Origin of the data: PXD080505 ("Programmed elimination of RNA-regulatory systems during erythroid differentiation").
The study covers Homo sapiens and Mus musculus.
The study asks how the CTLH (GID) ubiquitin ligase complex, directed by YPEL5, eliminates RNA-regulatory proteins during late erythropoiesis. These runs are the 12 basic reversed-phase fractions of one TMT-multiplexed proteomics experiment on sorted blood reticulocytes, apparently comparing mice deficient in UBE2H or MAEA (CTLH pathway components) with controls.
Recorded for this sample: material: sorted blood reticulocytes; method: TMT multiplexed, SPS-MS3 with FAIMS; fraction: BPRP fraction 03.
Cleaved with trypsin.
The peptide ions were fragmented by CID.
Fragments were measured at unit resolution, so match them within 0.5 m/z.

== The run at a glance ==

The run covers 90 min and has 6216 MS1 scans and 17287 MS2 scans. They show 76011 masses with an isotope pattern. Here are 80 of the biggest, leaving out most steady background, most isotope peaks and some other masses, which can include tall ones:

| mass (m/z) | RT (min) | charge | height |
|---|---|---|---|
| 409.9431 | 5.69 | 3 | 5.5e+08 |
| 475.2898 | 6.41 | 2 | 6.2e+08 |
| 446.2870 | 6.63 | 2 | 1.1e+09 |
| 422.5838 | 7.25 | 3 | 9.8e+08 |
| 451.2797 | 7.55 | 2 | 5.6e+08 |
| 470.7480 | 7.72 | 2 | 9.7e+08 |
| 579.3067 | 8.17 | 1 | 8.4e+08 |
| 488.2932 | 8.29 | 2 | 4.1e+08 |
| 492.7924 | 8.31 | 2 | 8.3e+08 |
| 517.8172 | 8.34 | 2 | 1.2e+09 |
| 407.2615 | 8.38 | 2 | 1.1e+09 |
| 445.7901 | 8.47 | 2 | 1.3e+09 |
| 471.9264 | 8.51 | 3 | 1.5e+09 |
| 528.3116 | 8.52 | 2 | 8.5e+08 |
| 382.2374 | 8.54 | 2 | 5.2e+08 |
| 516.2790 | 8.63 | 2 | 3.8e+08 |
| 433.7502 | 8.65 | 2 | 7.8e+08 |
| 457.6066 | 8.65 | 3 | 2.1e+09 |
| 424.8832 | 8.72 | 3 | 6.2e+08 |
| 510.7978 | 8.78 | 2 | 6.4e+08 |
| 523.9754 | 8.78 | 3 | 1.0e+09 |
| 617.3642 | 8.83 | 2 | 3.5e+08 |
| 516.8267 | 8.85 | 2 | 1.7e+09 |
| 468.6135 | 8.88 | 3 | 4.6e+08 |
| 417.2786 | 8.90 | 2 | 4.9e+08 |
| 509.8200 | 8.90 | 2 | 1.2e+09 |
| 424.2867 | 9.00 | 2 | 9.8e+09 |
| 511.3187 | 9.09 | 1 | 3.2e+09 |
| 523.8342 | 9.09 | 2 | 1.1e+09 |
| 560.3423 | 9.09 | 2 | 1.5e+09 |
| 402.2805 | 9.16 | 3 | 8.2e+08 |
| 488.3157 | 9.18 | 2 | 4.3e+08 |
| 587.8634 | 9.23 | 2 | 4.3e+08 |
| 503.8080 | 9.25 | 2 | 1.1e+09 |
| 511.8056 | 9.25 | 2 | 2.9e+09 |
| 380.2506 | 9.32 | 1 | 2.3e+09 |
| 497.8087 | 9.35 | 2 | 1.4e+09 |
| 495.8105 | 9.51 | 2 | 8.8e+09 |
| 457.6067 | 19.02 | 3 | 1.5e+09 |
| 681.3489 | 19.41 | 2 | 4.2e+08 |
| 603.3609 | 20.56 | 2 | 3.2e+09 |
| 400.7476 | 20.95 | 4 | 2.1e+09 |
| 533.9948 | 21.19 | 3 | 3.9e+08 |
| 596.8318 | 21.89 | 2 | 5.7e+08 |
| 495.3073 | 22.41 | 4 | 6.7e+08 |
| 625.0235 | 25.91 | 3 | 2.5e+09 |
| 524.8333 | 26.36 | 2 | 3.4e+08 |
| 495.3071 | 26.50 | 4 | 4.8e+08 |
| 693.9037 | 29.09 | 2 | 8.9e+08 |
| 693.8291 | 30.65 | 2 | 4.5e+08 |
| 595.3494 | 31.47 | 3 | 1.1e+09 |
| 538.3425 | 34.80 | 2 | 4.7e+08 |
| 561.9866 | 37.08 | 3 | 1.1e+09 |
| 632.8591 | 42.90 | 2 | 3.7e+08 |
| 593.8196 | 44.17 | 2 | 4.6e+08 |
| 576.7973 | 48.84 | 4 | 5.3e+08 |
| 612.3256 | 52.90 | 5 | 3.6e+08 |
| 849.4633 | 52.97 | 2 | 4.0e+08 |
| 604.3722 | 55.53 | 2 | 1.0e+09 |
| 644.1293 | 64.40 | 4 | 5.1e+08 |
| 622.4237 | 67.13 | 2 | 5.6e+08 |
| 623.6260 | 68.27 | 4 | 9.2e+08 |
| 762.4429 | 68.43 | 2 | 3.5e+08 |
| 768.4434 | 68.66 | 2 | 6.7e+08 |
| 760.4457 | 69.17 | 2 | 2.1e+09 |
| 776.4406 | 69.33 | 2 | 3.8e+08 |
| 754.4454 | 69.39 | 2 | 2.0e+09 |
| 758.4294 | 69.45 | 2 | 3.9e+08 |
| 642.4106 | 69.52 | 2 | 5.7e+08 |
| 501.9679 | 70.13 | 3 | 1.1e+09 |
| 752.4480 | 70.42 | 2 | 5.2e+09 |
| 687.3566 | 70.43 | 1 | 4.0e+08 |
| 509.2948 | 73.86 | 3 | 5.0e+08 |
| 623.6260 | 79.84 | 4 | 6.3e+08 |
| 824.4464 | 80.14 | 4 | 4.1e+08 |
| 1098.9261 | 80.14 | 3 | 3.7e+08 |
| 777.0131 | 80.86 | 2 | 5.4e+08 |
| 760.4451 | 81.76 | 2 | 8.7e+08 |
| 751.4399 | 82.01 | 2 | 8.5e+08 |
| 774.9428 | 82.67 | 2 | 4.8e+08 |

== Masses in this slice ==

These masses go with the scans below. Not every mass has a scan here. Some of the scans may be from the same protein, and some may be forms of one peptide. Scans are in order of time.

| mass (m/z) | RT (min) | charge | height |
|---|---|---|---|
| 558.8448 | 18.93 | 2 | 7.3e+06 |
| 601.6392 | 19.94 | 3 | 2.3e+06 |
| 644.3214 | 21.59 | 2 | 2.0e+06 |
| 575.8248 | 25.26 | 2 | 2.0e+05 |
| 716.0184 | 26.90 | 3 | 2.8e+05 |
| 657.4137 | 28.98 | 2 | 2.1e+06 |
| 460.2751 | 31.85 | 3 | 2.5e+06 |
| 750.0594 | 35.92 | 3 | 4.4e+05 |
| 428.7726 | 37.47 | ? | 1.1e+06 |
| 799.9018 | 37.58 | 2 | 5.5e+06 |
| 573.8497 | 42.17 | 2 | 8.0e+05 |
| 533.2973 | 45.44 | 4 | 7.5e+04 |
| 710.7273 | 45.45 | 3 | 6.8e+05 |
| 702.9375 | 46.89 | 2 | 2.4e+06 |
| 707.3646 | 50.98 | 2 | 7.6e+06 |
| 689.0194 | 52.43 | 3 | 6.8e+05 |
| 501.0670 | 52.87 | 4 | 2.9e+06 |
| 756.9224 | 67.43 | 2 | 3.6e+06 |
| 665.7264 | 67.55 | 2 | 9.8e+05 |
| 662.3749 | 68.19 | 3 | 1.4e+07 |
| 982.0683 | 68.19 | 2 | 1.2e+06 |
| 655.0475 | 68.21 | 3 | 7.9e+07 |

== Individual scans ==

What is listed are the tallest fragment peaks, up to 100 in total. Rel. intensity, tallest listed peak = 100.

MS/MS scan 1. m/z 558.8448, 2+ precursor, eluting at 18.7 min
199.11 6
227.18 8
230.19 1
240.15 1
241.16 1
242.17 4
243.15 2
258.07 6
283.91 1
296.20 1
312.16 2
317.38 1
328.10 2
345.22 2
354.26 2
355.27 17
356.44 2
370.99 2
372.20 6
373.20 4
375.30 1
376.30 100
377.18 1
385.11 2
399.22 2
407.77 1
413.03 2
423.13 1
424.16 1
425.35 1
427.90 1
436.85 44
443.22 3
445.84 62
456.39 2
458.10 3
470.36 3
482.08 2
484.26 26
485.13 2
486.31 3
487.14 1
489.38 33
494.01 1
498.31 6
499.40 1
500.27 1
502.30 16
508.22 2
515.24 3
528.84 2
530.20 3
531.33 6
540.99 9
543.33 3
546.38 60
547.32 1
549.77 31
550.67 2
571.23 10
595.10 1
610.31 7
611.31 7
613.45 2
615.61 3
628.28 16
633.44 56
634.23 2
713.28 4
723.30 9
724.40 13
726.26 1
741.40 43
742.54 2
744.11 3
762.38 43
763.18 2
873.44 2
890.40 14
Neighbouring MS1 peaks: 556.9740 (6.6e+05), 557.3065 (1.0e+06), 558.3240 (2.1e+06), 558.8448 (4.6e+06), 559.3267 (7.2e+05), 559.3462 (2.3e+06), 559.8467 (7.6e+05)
Marked peaks: [(376.30, "y1 +K(+229.16)"), (489.38, "y2 +L"), (546.38, "y3 +G"), (633.44, "y4 +S"), (762.38, "y5 +E"), (890.40, "y6 +Q"), (445.84, "y6^2"), (502.30, "y7^2 +L"), (227.18, "b2 +IL"), (355.27, "b3 +Q"), (484.26, "b4 +E"), (571.23, "b5 +S"), (628.28, "b6 +G"), (741.40, "b7 +L"), (873.44, "y6-NH3"), (610.31, "b6-H2O"), (611.31, "b6-NH3"), (723.30, "b7-H2O"), (724.40, "b7-NH3"), (199.11, "a2"), (543.33, "a5"), (549.77, "precursor-H2O^2"), (356.44, "b3+i"), (377.18, "y1+i"), (485.13, "b4+i"), (547.32, "y3+i"), (742.54, "b7+i")]
Suggested sequence: ILQESGLK(+229.16) - 98%

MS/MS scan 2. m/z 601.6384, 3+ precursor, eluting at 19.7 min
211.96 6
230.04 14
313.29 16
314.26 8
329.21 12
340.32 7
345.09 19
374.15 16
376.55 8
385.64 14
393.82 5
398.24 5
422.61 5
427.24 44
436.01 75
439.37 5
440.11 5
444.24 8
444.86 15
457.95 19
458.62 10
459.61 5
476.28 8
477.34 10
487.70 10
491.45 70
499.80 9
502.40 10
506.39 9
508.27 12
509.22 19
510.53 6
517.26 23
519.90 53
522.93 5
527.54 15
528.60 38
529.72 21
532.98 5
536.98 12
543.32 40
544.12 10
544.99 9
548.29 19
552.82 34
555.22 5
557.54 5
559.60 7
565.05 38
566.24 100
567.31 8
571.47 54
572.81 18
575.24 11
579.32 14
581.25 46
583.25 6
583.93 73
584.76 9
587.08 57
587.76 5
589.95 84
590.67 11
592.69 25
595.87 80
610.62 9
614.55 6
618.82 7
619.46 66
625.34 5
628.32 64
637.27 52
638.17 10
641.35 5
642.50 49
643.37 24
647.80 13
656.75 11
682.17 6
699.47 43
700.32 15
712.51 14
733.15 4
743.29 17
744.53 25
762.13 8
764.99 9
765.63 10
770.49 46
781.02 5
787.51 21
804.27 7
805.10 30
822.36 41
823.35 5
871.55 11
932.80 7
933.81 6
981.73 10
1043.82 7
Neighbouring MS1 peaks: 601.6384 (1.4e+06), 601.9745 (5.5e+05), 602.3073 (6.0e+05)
Marked peaks: [(509.22, "y4"), (566.24, "y5 +G"), (637.27, "y6 +A"), (822.36, "y8 +GQ"), (517.26, "y10^2 +T(-18.01)Q"), (552.82, "y11^2 +A"), (581.25, "y12^2 +G"), (329.21, "b1 +(+229.16)-V"), (444.24, "b2 +D"), (543.32, "b3 +V"), (642.50, "b4 +V"), (699.47, "b5 +G"), (770.49, "b6 +A"), (491.45, "b8^2 +T(-18.01)Q"), (519.90, "b9^2 +G"), (583.93, "b10^2 +Q"), (619.46, "b11^2 +A"), (647.80, "b12^2 +G"), (595.87, "precursor-H2O^3"), (544.12, "b3+i"), (567.31, "y5+i"), (638.17, "y6+i"), (643.37, "b4+i"), (700.32, "b5+i"), (823.35, "y8+i")]
Suggested sequence: (+229.16)-VDVVGAT(-18.01)QGQAGSC(+57.02)SR - 85%

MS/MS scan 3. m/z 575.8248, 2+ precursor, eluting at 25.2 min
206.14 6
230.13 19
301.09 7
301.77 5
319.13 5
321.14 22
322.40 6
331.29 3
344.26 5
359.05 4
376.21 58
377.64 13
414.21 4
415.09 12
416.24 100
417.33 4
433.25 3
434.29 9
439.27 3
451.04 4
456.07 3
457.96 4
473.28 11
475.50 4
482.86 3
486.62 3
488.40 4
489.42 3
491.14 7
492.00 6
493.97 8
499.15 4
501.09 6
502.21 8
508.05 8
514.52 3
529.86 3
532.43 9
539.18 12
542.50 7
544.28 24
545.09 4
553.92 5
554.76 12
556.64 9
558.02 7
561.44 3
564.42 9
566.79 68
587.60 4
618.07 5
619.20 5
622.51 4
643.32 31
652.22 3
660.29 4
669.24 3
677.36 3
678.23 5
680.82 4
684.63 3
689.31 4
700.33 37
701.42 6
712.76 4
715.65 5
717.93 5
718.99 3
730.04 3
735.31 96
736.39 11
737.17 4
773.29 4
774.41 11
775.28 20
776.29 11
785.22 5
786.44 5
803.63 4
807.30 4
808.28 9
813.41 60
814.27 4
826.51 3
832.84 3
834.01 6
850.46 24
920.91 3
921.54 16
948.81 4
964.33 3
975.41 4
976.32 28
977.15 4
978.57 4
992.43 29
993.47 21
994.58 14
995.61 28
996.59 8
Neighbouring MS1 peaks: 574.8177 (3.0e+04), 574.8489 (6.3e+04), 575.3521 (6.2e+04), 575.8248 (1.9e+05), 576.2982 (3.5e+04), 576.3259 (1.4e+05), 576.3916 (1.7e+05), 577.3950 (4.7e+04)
Marked peaks: [(735.31, "y7"), (850.46, "y8 +D"), (301.09, "b1 +(+229.16)-A"), (416.24, "b2 +D"), (473.28, "b3 +G"), (643.32, "b5 +VA"), (700.33, "b6 +G"), (813.41, "b7 +L"), (321.14, "y2-NH3"), (433.25, "y3-H2O"), (434.29, "y3-NH3"), (544.28, "a4"), (566.79, "precursor-H2O^2"), (417.33, "b2+i"), (701.42, "b6+i"), (736.39, "y7+i"), (814.27, "b7+i")]
Suggested sequence: (+229.16)-ADGVAGLYR - 98%

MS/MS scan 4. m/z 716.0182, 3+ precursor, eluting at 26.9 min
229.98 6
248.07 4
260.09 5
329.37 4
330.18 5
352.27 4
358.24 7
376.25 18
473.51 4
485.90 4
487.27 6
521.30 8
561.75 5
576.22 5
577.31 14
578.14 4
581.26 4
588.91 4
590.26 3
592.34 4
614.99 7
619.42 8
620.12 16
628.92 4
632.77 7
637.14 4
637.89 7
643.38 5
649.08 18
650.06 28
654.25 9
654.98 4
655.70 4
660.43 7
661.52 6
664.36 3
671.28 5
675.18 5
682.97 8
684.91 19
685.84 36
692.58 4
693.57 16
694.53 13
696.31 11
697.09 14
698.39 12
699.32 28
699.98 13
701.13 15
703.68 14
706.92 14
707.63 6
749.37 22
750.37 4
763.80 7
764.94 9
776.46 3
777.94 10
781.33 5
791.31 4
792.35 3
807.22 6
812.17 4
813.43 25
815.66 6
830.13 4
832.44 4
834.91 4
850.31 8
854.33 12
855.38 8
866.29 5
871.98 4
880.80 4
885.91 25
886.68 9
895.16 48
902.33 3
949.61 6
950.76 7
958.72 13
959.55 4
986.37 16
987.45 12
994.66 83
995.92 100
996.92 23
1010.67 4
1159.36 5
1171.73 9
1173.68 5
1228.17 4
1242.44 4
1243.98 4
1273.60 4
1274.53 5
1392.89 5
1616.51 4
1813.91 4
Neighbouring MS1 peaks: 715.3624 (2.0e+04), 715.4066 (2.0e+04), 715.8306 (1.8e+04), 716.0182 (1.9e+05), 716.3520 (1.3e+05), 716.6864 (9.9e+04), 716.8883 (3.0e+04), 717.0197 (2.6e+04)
Marked peaks: [(376.25, "y1 +K(+229.16)"), (813.43, "y5"), (487.27, "y6^2 +C(+57.02)"), (649.08, "y8^2 +HW"), (699.32, "y9^2 +T"), (763.80, "y10^2 +E"), (895.16, "y12^2 +YV"), (521.30, "b2 +(+229.16)-QY"), (620.12, "b3 +V"), (749.37, "b4 +E"), (850.31, "b5 +T"), (1173.68, "b7 +HW"), (832.44, "b5-H2O"), (330.18, "a1"), (592.34, "a3"), (885.91, "b12^2 or y12-H2O^2"), (750.37, "b4+i")]
Suggested sequence: (+229.16)-QYVETHWC(+57.02)AQSEK(+229.16) with a sodium ion in place of a proton (+21.982 Da); the site is not settled - 90%

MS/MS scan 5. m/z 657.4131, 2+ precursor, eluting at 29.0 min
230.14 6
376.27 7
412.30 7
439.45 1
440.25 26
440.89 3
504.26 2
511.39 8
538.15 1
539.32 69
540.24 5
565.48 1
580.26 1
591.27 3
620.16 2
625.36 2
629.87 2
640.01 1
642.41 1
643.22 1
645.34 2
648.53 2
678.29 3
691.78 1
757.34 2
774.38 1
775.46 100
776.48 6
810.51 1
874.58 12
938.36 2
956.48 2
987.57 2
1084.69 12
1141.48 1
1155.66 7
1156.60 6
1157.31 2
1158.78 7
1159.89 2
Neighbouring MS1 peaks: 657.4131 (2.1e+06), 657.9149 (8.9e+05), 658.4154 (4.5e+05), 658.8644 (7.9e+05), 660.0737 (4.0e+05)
Marked peaks: [(376.27, "y1 +K(+229.16)"), (504.26, "y2 +Q"), (591.27, "y3 +S"), (678.29, "y4 +S"), (775.46, "y5 +P"), (874.58, "y6 +V"), (440.25, "b2 +(+229.16)-PL"), (539.32, "b3 +V"), (412.30, "a2"), (511.39, "a3"), (540.24, "b3+i"), (776.48, "y5+i")]
Suggested sequence: (+229.16)-PLVPSSQK(+229.16) - 99%

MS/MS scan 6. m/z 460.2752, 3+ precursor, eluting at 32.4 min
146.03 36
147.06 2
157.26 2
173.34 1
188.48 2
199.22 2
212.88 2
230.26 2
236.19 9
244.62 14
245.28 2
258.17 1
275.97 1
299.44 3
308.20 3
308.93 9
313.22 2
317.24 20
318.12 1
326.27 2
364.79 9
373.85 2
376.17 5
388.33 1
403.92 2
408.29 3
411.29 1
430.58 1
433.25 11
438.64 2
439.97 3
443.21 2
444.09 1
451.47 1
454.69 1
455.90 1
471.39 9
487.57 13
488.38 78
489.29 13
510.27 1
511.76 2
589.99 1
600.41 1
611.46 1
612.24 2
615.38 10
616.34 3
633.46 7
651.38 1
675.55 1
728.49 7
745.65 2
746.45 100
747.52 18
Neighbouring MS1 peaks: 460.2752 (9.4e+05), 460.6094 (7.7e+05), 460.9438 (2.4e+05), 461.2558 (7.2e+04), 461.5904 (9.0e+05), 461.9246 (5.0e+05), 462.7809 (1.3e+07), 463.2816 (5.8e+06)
Marked peaks: [(376.17, "y1 +K(+229.16)"), (488.38, "y2-NH3"), (317.24, "b4^2 or y3^2"), (364.79, "b5-H2O^2 or y4-H2O^2"), (615.38, "y3-H2O or b4-H2O"), (746.45, "y4 or b5"), (489.29, "y2-NH3+i")]
Suggested sequence: (+229.16)-FAGQIQEK(+229.16) - 30%; else (+229.16)-IQEQFQK(+229.16) - 5%
More than one sequence is compatible with the scan.

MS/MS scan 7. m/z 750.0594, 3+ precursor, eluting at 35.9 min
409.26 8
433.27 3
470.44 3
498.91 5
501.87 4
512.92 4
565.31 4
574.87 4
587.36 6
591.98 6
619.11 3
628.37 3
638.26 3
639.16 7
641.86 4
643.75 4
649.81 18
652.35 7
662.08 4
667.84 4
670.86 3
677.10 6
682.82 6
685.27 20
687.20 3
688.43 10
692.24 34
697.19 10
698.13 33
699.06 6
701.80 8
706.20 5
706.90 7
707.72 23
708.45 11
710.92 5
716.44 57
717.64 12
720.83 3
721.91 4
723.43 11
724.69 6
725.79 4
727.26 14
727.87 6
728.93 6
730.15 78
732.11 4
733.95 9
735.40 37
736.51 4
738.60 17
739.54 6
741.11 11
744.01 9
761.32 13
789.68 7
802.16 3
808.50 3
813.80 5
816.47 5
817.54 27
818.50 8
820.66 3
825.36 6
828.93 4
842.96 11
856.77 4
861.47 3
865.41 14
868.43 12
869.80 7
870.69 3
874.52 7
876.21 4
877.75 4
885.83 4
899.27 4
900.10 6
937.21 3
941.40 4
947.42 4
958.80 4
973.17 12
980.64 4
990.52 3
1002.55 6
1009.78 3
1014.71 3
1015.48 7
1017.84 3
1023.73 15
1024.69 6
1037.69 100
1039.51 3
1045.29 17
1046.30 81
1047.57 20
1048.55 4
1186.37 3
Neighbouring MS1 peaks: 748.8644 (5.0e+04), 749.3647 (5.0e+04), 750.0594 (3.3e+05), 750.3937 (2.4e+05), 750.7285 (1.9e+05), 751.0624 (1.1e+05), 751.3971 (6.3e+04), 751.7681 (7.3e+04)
Marked peaks: no assignments
Suggested sequence: no peptide assigned

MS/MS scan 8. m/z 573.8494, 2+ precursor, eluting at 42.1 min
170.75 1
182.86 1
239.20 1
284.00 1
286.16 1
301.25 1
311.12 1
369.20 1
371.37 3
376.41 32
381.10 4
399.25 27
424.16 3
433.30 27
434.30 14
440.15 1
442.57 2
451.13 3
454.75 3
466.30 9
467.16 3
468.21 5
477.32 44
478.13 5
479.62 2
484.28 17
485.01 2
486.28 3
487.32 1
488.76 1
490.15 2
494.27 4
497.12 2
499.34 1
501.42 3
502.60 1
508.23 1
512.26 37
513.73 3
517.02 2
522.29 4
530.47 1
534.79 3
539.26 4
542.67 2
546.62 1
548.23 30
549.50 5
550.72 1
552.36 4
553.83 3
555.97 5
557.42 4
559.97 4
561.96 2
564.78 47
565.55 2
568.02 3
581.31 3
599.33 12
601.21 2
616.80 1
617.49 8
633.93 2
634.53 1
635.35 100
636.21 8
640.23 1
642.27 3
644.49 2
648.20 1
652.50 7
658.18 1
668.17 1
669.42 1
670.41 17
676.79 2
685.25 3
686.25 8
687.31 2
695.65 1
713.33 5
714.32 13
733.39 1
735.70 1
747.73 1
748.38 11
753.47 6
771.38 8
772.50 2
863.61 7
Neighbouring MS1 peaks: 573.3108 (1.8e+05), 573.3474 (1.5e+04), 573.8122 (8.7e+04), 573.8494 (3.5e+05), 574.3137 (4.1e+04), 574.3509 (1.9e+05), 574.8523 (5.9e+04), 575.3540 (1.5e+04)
Marked peaks: [(376.41, "y1 +K(+229.16)"), (477.32, "y2 +T"), (548.23, "y3 +A"), (635.35, "y4 +S"), (748.38, "y5 +I"), (863.61, "y6 +D"), (399.25, "b4"), (512.26, "b5 +I"), (599.33, "b6 +S"), (670.41, "b7 +A"), (771.38, "b8 +T"), (381.10, "b4-H2O"), (494.27, "b5-H2O"), (581.31, "b6-H2O"), (753.47, "b8-H2O"), (484.28, "a5"), (564.78, "precursor-H2O^2"), (478.13, "y2+i"), (636.21, "y4+i"), (772.50, "b8+i")]
Suggested sequence: LGLDISATK(+229.16) - 99%

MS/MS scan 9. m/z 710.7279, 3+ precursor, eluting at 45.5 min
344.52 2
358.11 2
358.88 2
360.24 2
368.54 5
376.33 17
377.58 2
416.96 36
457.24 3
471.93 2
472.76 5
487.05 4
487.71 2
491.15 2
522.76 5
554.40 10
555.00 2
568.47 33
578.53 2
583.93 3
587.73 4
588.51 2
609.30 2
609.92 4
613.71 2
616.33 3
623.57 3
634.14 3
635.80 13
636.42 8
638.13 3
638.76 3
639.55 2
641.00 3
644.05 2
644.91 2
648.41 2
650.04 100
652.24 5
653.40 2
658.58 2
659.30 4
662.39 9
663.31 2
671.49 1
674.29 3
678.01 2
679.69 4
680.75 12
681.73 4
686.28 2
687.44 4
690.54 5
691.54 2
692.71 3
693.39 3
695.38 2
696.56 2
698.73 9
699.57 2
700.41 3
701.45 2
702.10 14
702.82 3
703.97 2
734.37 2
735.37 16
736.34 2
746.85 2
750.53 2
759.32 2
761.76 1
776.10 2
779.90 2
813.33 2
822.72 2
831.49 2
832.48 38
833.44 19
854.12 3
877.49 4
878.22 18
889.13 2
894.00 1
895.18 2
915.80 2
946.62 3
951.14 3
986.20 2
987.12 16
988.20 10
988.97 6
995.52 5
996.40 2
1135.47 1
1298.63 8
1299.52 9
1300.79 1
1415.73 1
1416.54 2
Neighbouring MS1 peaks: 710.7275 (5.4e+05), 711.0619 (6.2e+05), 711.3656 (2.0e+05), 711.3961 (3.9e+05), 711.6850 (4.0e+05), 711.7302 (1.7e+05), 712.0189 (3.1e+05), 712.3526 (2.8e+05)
Marked peaks: [(376.33, "y1 +K(+229.16)"), (735.37, "y4 +PFD"), (832.48, "y5 +P"), (416.96, "y5^2"), (995.52, "y6 +Y"), (568.47, "b5^2"), (1298.63, "b6 +Y"), (650.04, "b6^2"), (698.73, "b7^2 +P"), (878.22, "b10^2 +PFD"), (687.44, "a2"), (736.34, "y4+i"), (833.44, "y5+i"), (996.40, "y6+i")]
Suggested sequence: (+229.16)-K(+229.16)QPC(+57.02)YYPPFDK(+229.16) - 99%

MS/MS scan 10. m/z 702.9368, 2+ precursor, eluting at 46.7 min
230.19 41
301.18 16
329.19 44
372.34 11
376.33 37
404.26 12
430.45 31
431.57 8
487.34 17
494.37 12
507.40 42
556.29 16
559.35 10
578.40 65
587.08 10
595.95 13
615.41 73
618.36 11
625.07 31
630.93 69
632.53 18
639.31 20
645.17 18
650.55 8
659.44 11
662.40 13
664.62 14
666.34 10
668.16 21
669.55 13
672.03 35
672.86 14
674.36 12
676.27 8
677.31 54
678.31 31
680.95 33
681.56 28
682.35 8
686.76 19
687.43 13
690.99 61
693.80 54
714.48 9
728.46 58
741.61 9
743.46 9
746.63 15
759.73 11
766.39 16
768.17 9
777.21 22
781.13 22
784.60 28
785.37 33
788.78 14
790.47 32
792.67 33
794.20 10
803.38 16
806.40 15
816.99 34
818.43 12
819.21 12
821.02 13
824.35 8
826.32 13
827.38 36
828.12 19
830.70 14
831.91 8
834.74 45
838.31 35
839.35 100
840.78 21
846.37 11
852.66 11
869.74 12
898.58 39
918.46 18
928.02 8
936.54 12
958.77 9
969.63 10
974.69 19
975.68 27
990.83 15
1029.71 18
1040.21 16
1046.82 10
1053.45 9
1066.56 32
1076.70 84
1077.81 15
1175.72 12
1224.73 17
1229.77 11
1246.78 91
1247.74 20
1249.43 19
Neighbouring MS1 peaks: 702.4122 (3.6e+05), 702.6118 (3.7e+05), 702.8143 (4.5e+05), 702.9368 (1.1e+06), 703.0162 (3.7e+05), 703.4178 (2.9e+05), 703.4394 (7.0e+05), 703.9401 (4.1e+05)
Marked peaks: [(376.33, "y1 +K(+229.16)"), (507.40, "y2 +M"), (578.40, "y3 +A"), (677.31, "y4 +V"), (790.47, "y5 +I"), (918.46, "y6 +Q"), (975.68, "y7 +G"), (1076.70, "y8 +T"), (329.19, "b1 +(+229.16)-V"), (430.45, "b2 +T"), (487.34, "b3 +G"), (615.41, "b4 +Q"), (728.46, "b5 +I"), (898.58, "b7 +VA"), (1029.71, "b8 +M"), (301.18, "a1"), (693.80, "precursor-H2O^2"), (431.57, "b2+i"), (678.31, "y4+i"), (1077.81, "y8+i")]
Suggested sequence: (+229.16)-VTGQIVAMK(+229.16) - 99%

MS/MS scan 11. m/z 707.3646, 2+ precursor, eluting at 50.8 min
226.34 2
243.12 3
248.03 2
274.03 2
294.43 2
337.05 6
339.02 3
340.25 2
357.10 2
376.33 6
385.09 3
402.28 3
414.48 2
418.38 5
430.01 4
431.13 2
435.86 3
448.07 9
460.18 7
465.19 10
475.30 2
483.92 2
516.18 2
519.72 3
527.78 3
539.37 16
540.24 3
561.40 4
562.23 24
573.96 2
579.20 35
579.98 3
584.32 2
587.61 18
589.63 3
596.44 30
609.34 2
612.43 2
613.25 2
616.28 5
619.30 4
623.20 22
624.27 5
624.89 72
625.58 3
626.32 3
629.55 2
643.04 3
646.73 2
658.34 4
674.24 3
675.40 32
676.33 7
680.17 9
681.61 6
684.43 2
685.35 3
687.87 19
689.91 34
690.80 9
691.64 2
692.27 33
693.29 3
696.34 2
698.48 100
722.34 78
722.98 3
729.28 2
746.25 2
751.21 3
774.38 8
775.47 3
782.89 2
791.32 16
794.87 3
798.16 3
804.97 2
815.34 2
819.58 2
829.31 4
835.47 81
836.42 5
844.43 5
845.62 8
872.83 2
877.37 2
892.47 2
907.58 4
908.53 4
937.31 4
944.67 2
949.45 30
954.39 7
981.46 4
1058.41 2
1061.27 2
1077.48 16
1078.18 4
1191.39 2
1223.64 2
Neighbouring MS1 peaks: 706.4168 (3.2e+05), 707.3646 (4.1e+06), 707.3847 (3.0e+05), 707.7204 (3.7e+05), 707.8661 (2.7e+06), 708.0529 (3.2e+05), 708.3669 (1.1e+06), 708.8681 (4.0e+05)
Marked peaks: [(337.05, "y3 +NGF"), (465.19, "y4 +Q"), (579.20, "y5 +N"), (692.27, "y6 +L"), (791.32, "y7 +V"), (954.39, "y8 +Y"), (460.18, "b2 +(+229.16)-TE"), (623.20, "b3 +Y"), (722.34, "b4 +V"), (835.47, "b5 +L"), (949.45, "b6 +N"), (1077.48, "b7 +Q"), (448.07, "y4-NH3"), (562.23, "y5-NH3"), (674.24, "y6-H2O"), (774.38, "y7-NH3"), (698.48, "precursor-H2O^2"), (624.27, "b3+i"), (693.29, "y6+i"), (775.47, "y7-NH3+i"), (836.42, "b5+i")]
Suggested sequence: (+229.16)-TEYVLNQNGF - 99%

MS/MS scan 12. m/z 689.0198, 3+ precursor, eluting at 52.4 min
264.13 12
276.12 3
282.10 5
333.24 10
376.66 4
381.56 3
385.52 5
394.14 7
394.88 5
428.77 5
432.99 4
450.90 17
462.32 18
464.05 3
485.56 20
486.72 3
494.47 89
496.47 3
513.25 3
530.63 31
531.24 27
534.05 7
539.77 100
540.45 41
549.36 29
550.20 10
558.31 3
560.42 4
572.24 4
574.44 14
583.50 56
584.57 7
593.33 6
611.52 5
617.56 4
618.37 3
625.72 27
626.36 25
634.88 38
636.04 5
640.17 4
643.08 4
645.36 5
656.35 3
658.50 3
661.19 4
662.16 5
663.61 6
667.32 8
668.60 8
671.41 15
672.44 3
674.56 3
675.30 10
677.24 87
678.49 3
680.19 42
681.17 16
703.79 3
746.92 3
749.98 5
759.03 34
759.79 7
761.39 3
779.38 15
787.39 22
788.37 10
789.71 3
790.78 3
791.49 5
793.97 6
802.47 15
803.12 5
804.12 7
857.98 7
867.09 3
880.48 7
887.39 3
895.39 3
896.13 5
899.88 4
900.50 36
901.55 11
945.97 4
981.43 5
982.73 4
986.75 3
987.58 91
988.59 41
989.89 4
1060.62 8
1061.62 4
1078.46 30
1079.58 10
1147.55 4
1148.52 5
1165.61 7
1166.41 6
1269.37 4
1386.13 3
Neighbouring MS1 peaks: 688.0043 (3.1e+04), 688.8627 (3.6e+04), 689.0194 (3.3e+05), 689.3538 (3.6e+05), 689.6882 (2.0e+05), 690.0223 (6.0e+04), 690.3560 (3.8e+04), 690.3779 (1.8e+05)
Marked peaks: [(276.12, "y2 +TR"), (333.24, "y3 +G"), (462.32, "y4 +E"), (549.36, "y5 +S"), (680.19, "y6 +M"), (779.38, "y7 +V"), (880.48, "y8 +T"), (981.43, "y9 +T"), (1078.46, "y10 +P"), (539.77, "y10^2"), (1165.61, "y11 +S"), (583.50, "y11^2"), (558.31, "b4"), (787.39, "b6 +ND"), (900.50, "b7 +L"), (450.90, "b7^2"), (987.58, "b8 +S"), (494.47, "b8^2"), (759.03, "b13^2"), (802.47, "b14^2 +S"), (761.39, "y7-H2O"), (574.44, "y11-H2O^2"), (634.88, "b11-H2O^2"), (550.20, "y5+i"), (681.17, "y6+i"), (788.37, "b6+i"), (901.55, "b7+i"), (988.59, "b8+i"), (1079.58, "y10+i")]
Suggested sequence: (+229.16)-LGTGNDLSPTTVMSEGTR - 99%

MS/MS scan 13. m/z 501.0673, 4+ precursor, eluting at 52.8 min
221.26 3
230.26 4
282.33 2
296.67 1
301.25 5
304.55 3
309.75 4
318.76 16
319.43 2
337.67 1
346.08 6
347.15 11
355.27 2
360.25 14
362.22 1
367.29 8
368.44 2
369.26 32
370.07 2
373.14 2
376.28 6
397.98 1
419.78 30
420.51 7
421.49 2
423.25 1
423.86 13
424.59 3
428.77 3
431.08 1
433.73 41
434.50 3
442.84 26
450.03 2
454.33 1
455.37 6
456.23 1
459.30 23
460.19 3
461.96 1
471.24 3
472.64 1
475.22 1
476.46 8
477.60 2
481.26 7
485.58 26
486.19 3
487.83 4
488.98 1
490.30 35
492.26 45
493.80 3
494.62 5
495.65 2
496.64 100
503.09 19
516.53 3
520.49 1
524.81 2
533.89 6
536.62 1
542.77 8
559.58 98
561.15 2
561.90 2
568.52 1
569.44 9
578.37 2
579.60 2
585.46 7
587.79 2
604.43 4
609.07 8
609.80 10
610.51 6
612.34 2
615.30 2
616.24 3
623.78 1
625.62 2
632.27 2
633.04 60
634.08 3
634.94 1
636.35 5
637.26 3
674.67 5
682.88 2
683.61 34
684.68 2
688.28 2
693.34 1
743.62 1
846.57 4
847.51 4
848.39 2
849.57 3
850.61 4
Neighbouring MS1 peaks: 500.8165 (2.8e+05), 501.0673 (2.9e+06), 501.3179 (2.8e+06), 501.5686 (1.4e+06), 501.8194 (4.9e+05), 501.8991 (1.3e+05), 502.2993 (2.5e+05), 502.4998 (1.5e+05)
Marked peaks: [(376.28, "y1 +K(+229.16)"), (846.57, "y3 +LK(+229.16)"), (423.86, "y3^2"), (459.30, "y4^2 +A"), (503.09, "y5^2 +S"), (559.58, "y6^2 +L"), (633.04, "y7^2 +F"), (683.61, "y8^2 +T"), (301.25, "b1 +(+229.16)-A"), (636.35, "b4 +PTH"), (318.76, "b4^2"), (369.26, "b5^2 +T"), (442.84, "b6^2 +F"), (433.73, "b6-H2O^2"), (490.30, "b7-H2O^2"), (569.44, "b9-H2O^2"), (542.77, "b8^2 or b11^3"), (496.64, "precursor-H2O^4"), (637.26, "b4+i")]
Suggested sequence: (+229.16)-APTHTFLSALK(+229.16)K(+229.16) - 99%

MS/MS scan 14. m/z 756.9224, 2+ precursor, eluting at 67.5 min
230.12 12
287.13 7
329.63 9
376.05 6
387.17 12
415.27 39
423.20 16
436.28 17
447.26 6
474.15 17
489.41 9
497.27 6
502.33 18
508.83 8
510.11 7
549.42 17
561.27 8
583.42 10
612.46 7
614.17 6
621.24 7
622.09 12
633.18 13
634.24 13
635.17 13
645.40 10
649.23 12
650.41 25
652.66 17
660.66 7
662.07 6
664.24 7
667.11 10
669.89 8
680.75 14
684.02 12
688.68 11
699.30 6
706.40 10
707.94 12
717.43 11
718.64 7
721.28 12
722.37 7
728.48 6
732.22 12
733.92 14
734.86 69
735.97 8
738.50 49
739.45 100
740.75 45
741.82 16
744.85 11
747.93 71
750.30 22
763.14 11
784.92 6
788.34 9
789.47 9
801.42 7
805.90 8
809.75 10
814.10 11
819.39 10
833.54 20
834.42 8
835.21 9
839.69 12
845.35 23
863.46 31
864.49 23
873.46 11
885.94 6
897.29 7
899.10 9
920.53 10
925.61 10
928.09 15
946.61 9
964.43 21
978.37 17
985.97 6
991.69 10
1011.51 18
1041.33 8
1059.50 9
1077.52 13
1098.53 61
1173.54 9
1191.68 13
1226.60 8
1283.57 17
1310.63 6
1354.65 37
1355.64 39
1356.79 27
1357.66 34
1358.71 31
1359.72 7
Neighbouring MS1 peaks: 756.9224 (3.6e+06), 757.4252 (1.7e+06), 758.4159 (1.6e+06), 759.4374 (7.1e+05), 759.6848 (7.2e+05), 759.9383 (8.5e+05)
Marked peaks: [(436.28, "y3 +NFR"), (549.42, "y4 +L"), (650.41, "y5 +T"), (864.49, "y7 +TI"), (1011.51, "y8 +F"), (1098.53, "y9 +S"), (1226.60, "y10 +Q"), (287.13, "b1 +(+229.16)-G"), (415.27, "b2 +Q"), (502.33, "b3 +S"), (649.23, "b4 +F"), (750.30, "b5 +T"), (863.46, "b6 +I"), (964.43, "b7 +T"), (1077.52, "b8 +L"), (1191.68, "b9 +N"), (497.27, "y8-H2O^2"), (946.61, "b7-H2O"), (387.17, "a2"), (621.24, "a4"), (1310.63, "a10"), (747.93, "precursor-H2O^2")]
Suggested sequence: (+229.16)-GQSFTITLNFR - 99%

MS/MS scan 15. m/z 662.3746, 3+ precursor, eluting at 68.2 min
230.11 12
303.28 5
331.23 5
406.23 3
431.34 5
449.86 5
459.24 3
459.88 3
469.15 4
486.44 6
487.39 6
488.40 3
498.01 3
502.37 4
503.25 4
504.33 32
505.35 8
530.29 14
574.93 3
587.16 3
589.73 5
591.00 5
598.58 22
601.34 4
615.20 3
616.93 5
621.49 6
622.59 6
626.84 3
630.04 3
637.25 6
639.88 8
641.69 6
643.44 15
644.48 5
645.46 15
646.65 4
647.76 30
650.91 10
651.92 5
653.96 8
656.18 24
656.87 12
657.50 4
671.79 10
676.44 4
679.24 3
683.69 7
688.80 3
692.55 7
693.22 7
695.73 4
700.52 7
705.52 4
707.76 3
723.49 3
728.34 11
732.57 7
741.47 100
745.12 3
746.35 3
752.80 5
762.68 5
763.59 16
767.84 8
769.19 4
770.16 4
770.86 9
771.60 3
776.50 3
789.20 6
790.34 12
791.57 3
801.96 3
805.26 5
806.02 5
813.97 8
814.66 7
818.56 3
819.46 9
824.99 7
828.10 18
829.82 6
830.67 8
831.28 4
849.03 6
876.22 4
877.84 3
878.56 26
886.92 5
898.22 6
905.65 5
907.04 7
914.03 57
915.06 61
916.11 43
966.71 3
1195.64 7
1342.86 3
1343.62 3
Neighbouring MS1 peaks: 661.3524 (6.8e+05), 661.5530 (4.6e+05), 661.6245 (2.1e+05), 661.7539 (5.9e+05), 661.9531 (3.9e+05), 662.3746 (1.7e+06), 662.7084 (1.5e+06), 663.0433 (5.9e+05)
Marked peaks: [(504.33, "y2 +QK(+229.16)"), (1195.64, "y9"), (598.58, "y9^2"), (671.79, "y10^2 +F"), (728.34, "y11^2 +I"), (828.10, "y13^2 +QA"), (331.23, "b1 +(+229.16)-T"), (459.24, "b2 +Q"), (230.11, "b2^2"), (530.29, "b3 +A"), (643.44, "b4 +I"), (790.34, "b5 +F"), (741.47, "b12^2"), (303.28, "a1"), (431.34, "a2"), (502.37, "a3"), (505.35, "y2+i")]
Suggested sequence: (+229.16)-TQAIFPISSLGDQK(+229.16) + a sodium ion in place of a proton (+21.982 Da) (site open) - 90%

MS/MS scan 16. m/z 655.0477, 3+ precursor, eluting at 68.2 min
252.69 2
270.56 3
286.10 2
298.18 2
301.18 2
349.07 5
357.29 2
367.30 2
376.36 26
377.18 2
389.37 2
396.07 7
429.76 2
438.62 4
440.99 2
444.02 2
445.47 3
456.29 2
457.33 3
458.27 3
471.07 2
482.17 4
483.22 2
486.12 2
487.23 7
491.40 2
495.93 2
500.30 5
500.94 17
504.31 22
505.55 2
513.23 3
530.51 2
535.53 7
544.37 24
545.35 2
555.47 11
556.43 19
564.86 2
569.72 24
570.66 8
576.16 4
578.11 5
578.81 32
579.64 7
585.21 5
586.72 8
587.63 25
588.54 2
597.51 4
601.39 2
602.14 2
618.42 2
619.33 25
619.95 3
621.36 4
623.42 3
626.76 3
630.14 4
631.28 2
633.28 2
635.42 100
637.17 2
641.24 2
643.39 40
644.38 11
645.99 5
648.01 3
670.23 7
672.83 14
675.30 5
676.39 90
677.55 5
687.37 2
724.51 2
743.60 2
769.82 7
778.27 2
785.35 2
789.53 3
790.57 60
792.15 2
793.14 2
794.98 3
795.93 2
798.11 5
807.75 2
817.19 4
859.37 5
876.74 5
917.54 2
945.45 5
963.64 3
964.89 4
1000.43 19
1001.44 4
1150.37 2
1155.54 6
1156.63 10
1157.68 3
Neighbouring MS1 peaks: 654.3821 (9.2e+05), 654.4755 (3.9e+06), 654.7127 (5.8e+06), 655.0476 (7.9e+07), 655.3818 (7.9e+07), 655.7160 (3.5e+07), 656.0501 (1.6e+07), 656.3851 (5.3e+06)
Against scan 15, the neutral mass is about 21.98 Da lighter. The peaks in common include scan 15's b4, b5 and y2.
Marked peaks: [(376.36, "y1 +K(+229.16)"), (504.31, "y2 +Q"), (619.33, "y3 +D"), (676.39, "y4 +G"), (789.53, "y5 +L"), (643.39, "b4"), (790.57, "b5 +F"), (500.94, "b7^2 +PI"), (544.37, "b8^2 +S"), (672.83, "b11^2 +SLG"), (601.39, "y3-H2O"), (635.42, "b10-H2O^2"), (587.63, "y9^2 or b9^2"), (1156.63, "b9-H2O or y9-NH3"), (377.18, "y1+i"), (677.55, "y4+i")]
Suggested sequence: (+229.16)-TQAIFPISSLGDQK(+229.16) - 99%

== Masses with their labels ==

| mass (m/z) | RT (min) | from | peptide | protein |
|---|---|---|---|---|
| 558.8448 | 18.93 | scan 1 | ILQESGLK(+229.16) | Blvrb |
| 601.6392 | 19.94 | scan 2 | (+229.16)-VDVVGAT(-18.01)QGQAGSC(+57.02)SR | Eif4b |
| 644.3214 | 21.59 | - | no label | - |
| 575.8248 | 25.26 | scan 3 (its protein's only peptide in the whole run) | (+229.16)-ADGVAGLYR | Slc25a44 (rests on one peptide) |
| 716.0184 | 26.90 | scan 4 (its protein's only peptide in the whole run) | (+229.16)-QYVETHWC(+57.02)AQSEK(+229.16) plus a sodium ion in place of a proton (+21.982 Da), site not determined | Ipo9 (rests on one peptide) |
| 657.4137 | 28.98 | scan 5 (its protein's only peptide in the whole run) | (+229.16)-PLVPSSQK(+229.16) | Cdc34 (rests on one peptide) |
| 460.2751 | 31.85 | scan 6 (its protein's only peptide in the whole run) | (+229.16)-FAGQIQEK(+229.16) (only a guess) | Fam83a, if the peptide is right (rests on one peptide) |
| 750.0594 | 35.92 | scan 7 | no label | - |
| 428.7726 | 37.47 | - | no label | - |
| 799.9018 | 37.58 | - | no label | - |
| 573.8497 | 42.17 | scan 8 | LGLDISATK(+229.16) | Farsb |
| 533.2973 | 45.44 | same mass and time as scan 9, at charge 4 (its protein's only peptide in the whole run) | (+229.16)-K(+229.16)QPC(+57.02)YYPPFDK(+229.16) | Pik3cb (rests on one peptide) |
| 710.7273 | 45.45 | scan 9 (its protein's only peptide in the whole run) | (+229.16)-K(+229.16)QPC(+57.02)YYPPFDK(+229.16) | Pik3cb (rests on one peptide) |
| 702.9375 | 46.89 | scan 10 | (+229.16)-VTGQIVAMK(+229.16) | Cdk1 |
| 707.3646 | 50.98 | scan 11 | (+229.16)-TEYVLNQNGF | Epb42 |
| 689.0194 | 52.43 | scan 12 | (+229.16)-LGTGNDLSPTTVMSEGTR | Blvrb |
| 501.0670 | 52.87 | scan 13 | (+229.16)-APTHTFLSALK(+229.16)K(+229.16) | Epb42 |
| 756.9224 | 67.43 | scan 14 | (+229.16)-GQSFTITLNFR | Epb42 |
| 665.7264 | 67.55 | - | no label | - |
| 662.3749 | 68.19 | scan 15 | (+229.16)-TQAIFPISSLGDQK(+229.16) plus a sodium ion in place of a proton (+21.982 Da), site not determined | Epb42 |
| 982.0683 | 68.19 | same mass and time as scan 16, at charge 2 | (+229.16)-TQAIFPISSLGDQK(+229.16) | Epb42 |
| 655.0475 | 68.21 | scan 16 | (+229.16)-TQAIFPISSLGDQK(+229.16) | Epb42 |

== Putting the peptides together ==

- Scans 1 and 12: 2 peptides of Flavin reductase (NADPH) (Blvrb, Q923D2). These scans cover residues 75-92 and 138-145 of its 206 residues.
- Scans 11, 13, 14, 15 and 16: 4 peptides of Protein 4.2 (Epb42, P49222). These scans cover residues 36-58, 75-88 and 156-165 of its 691 residues.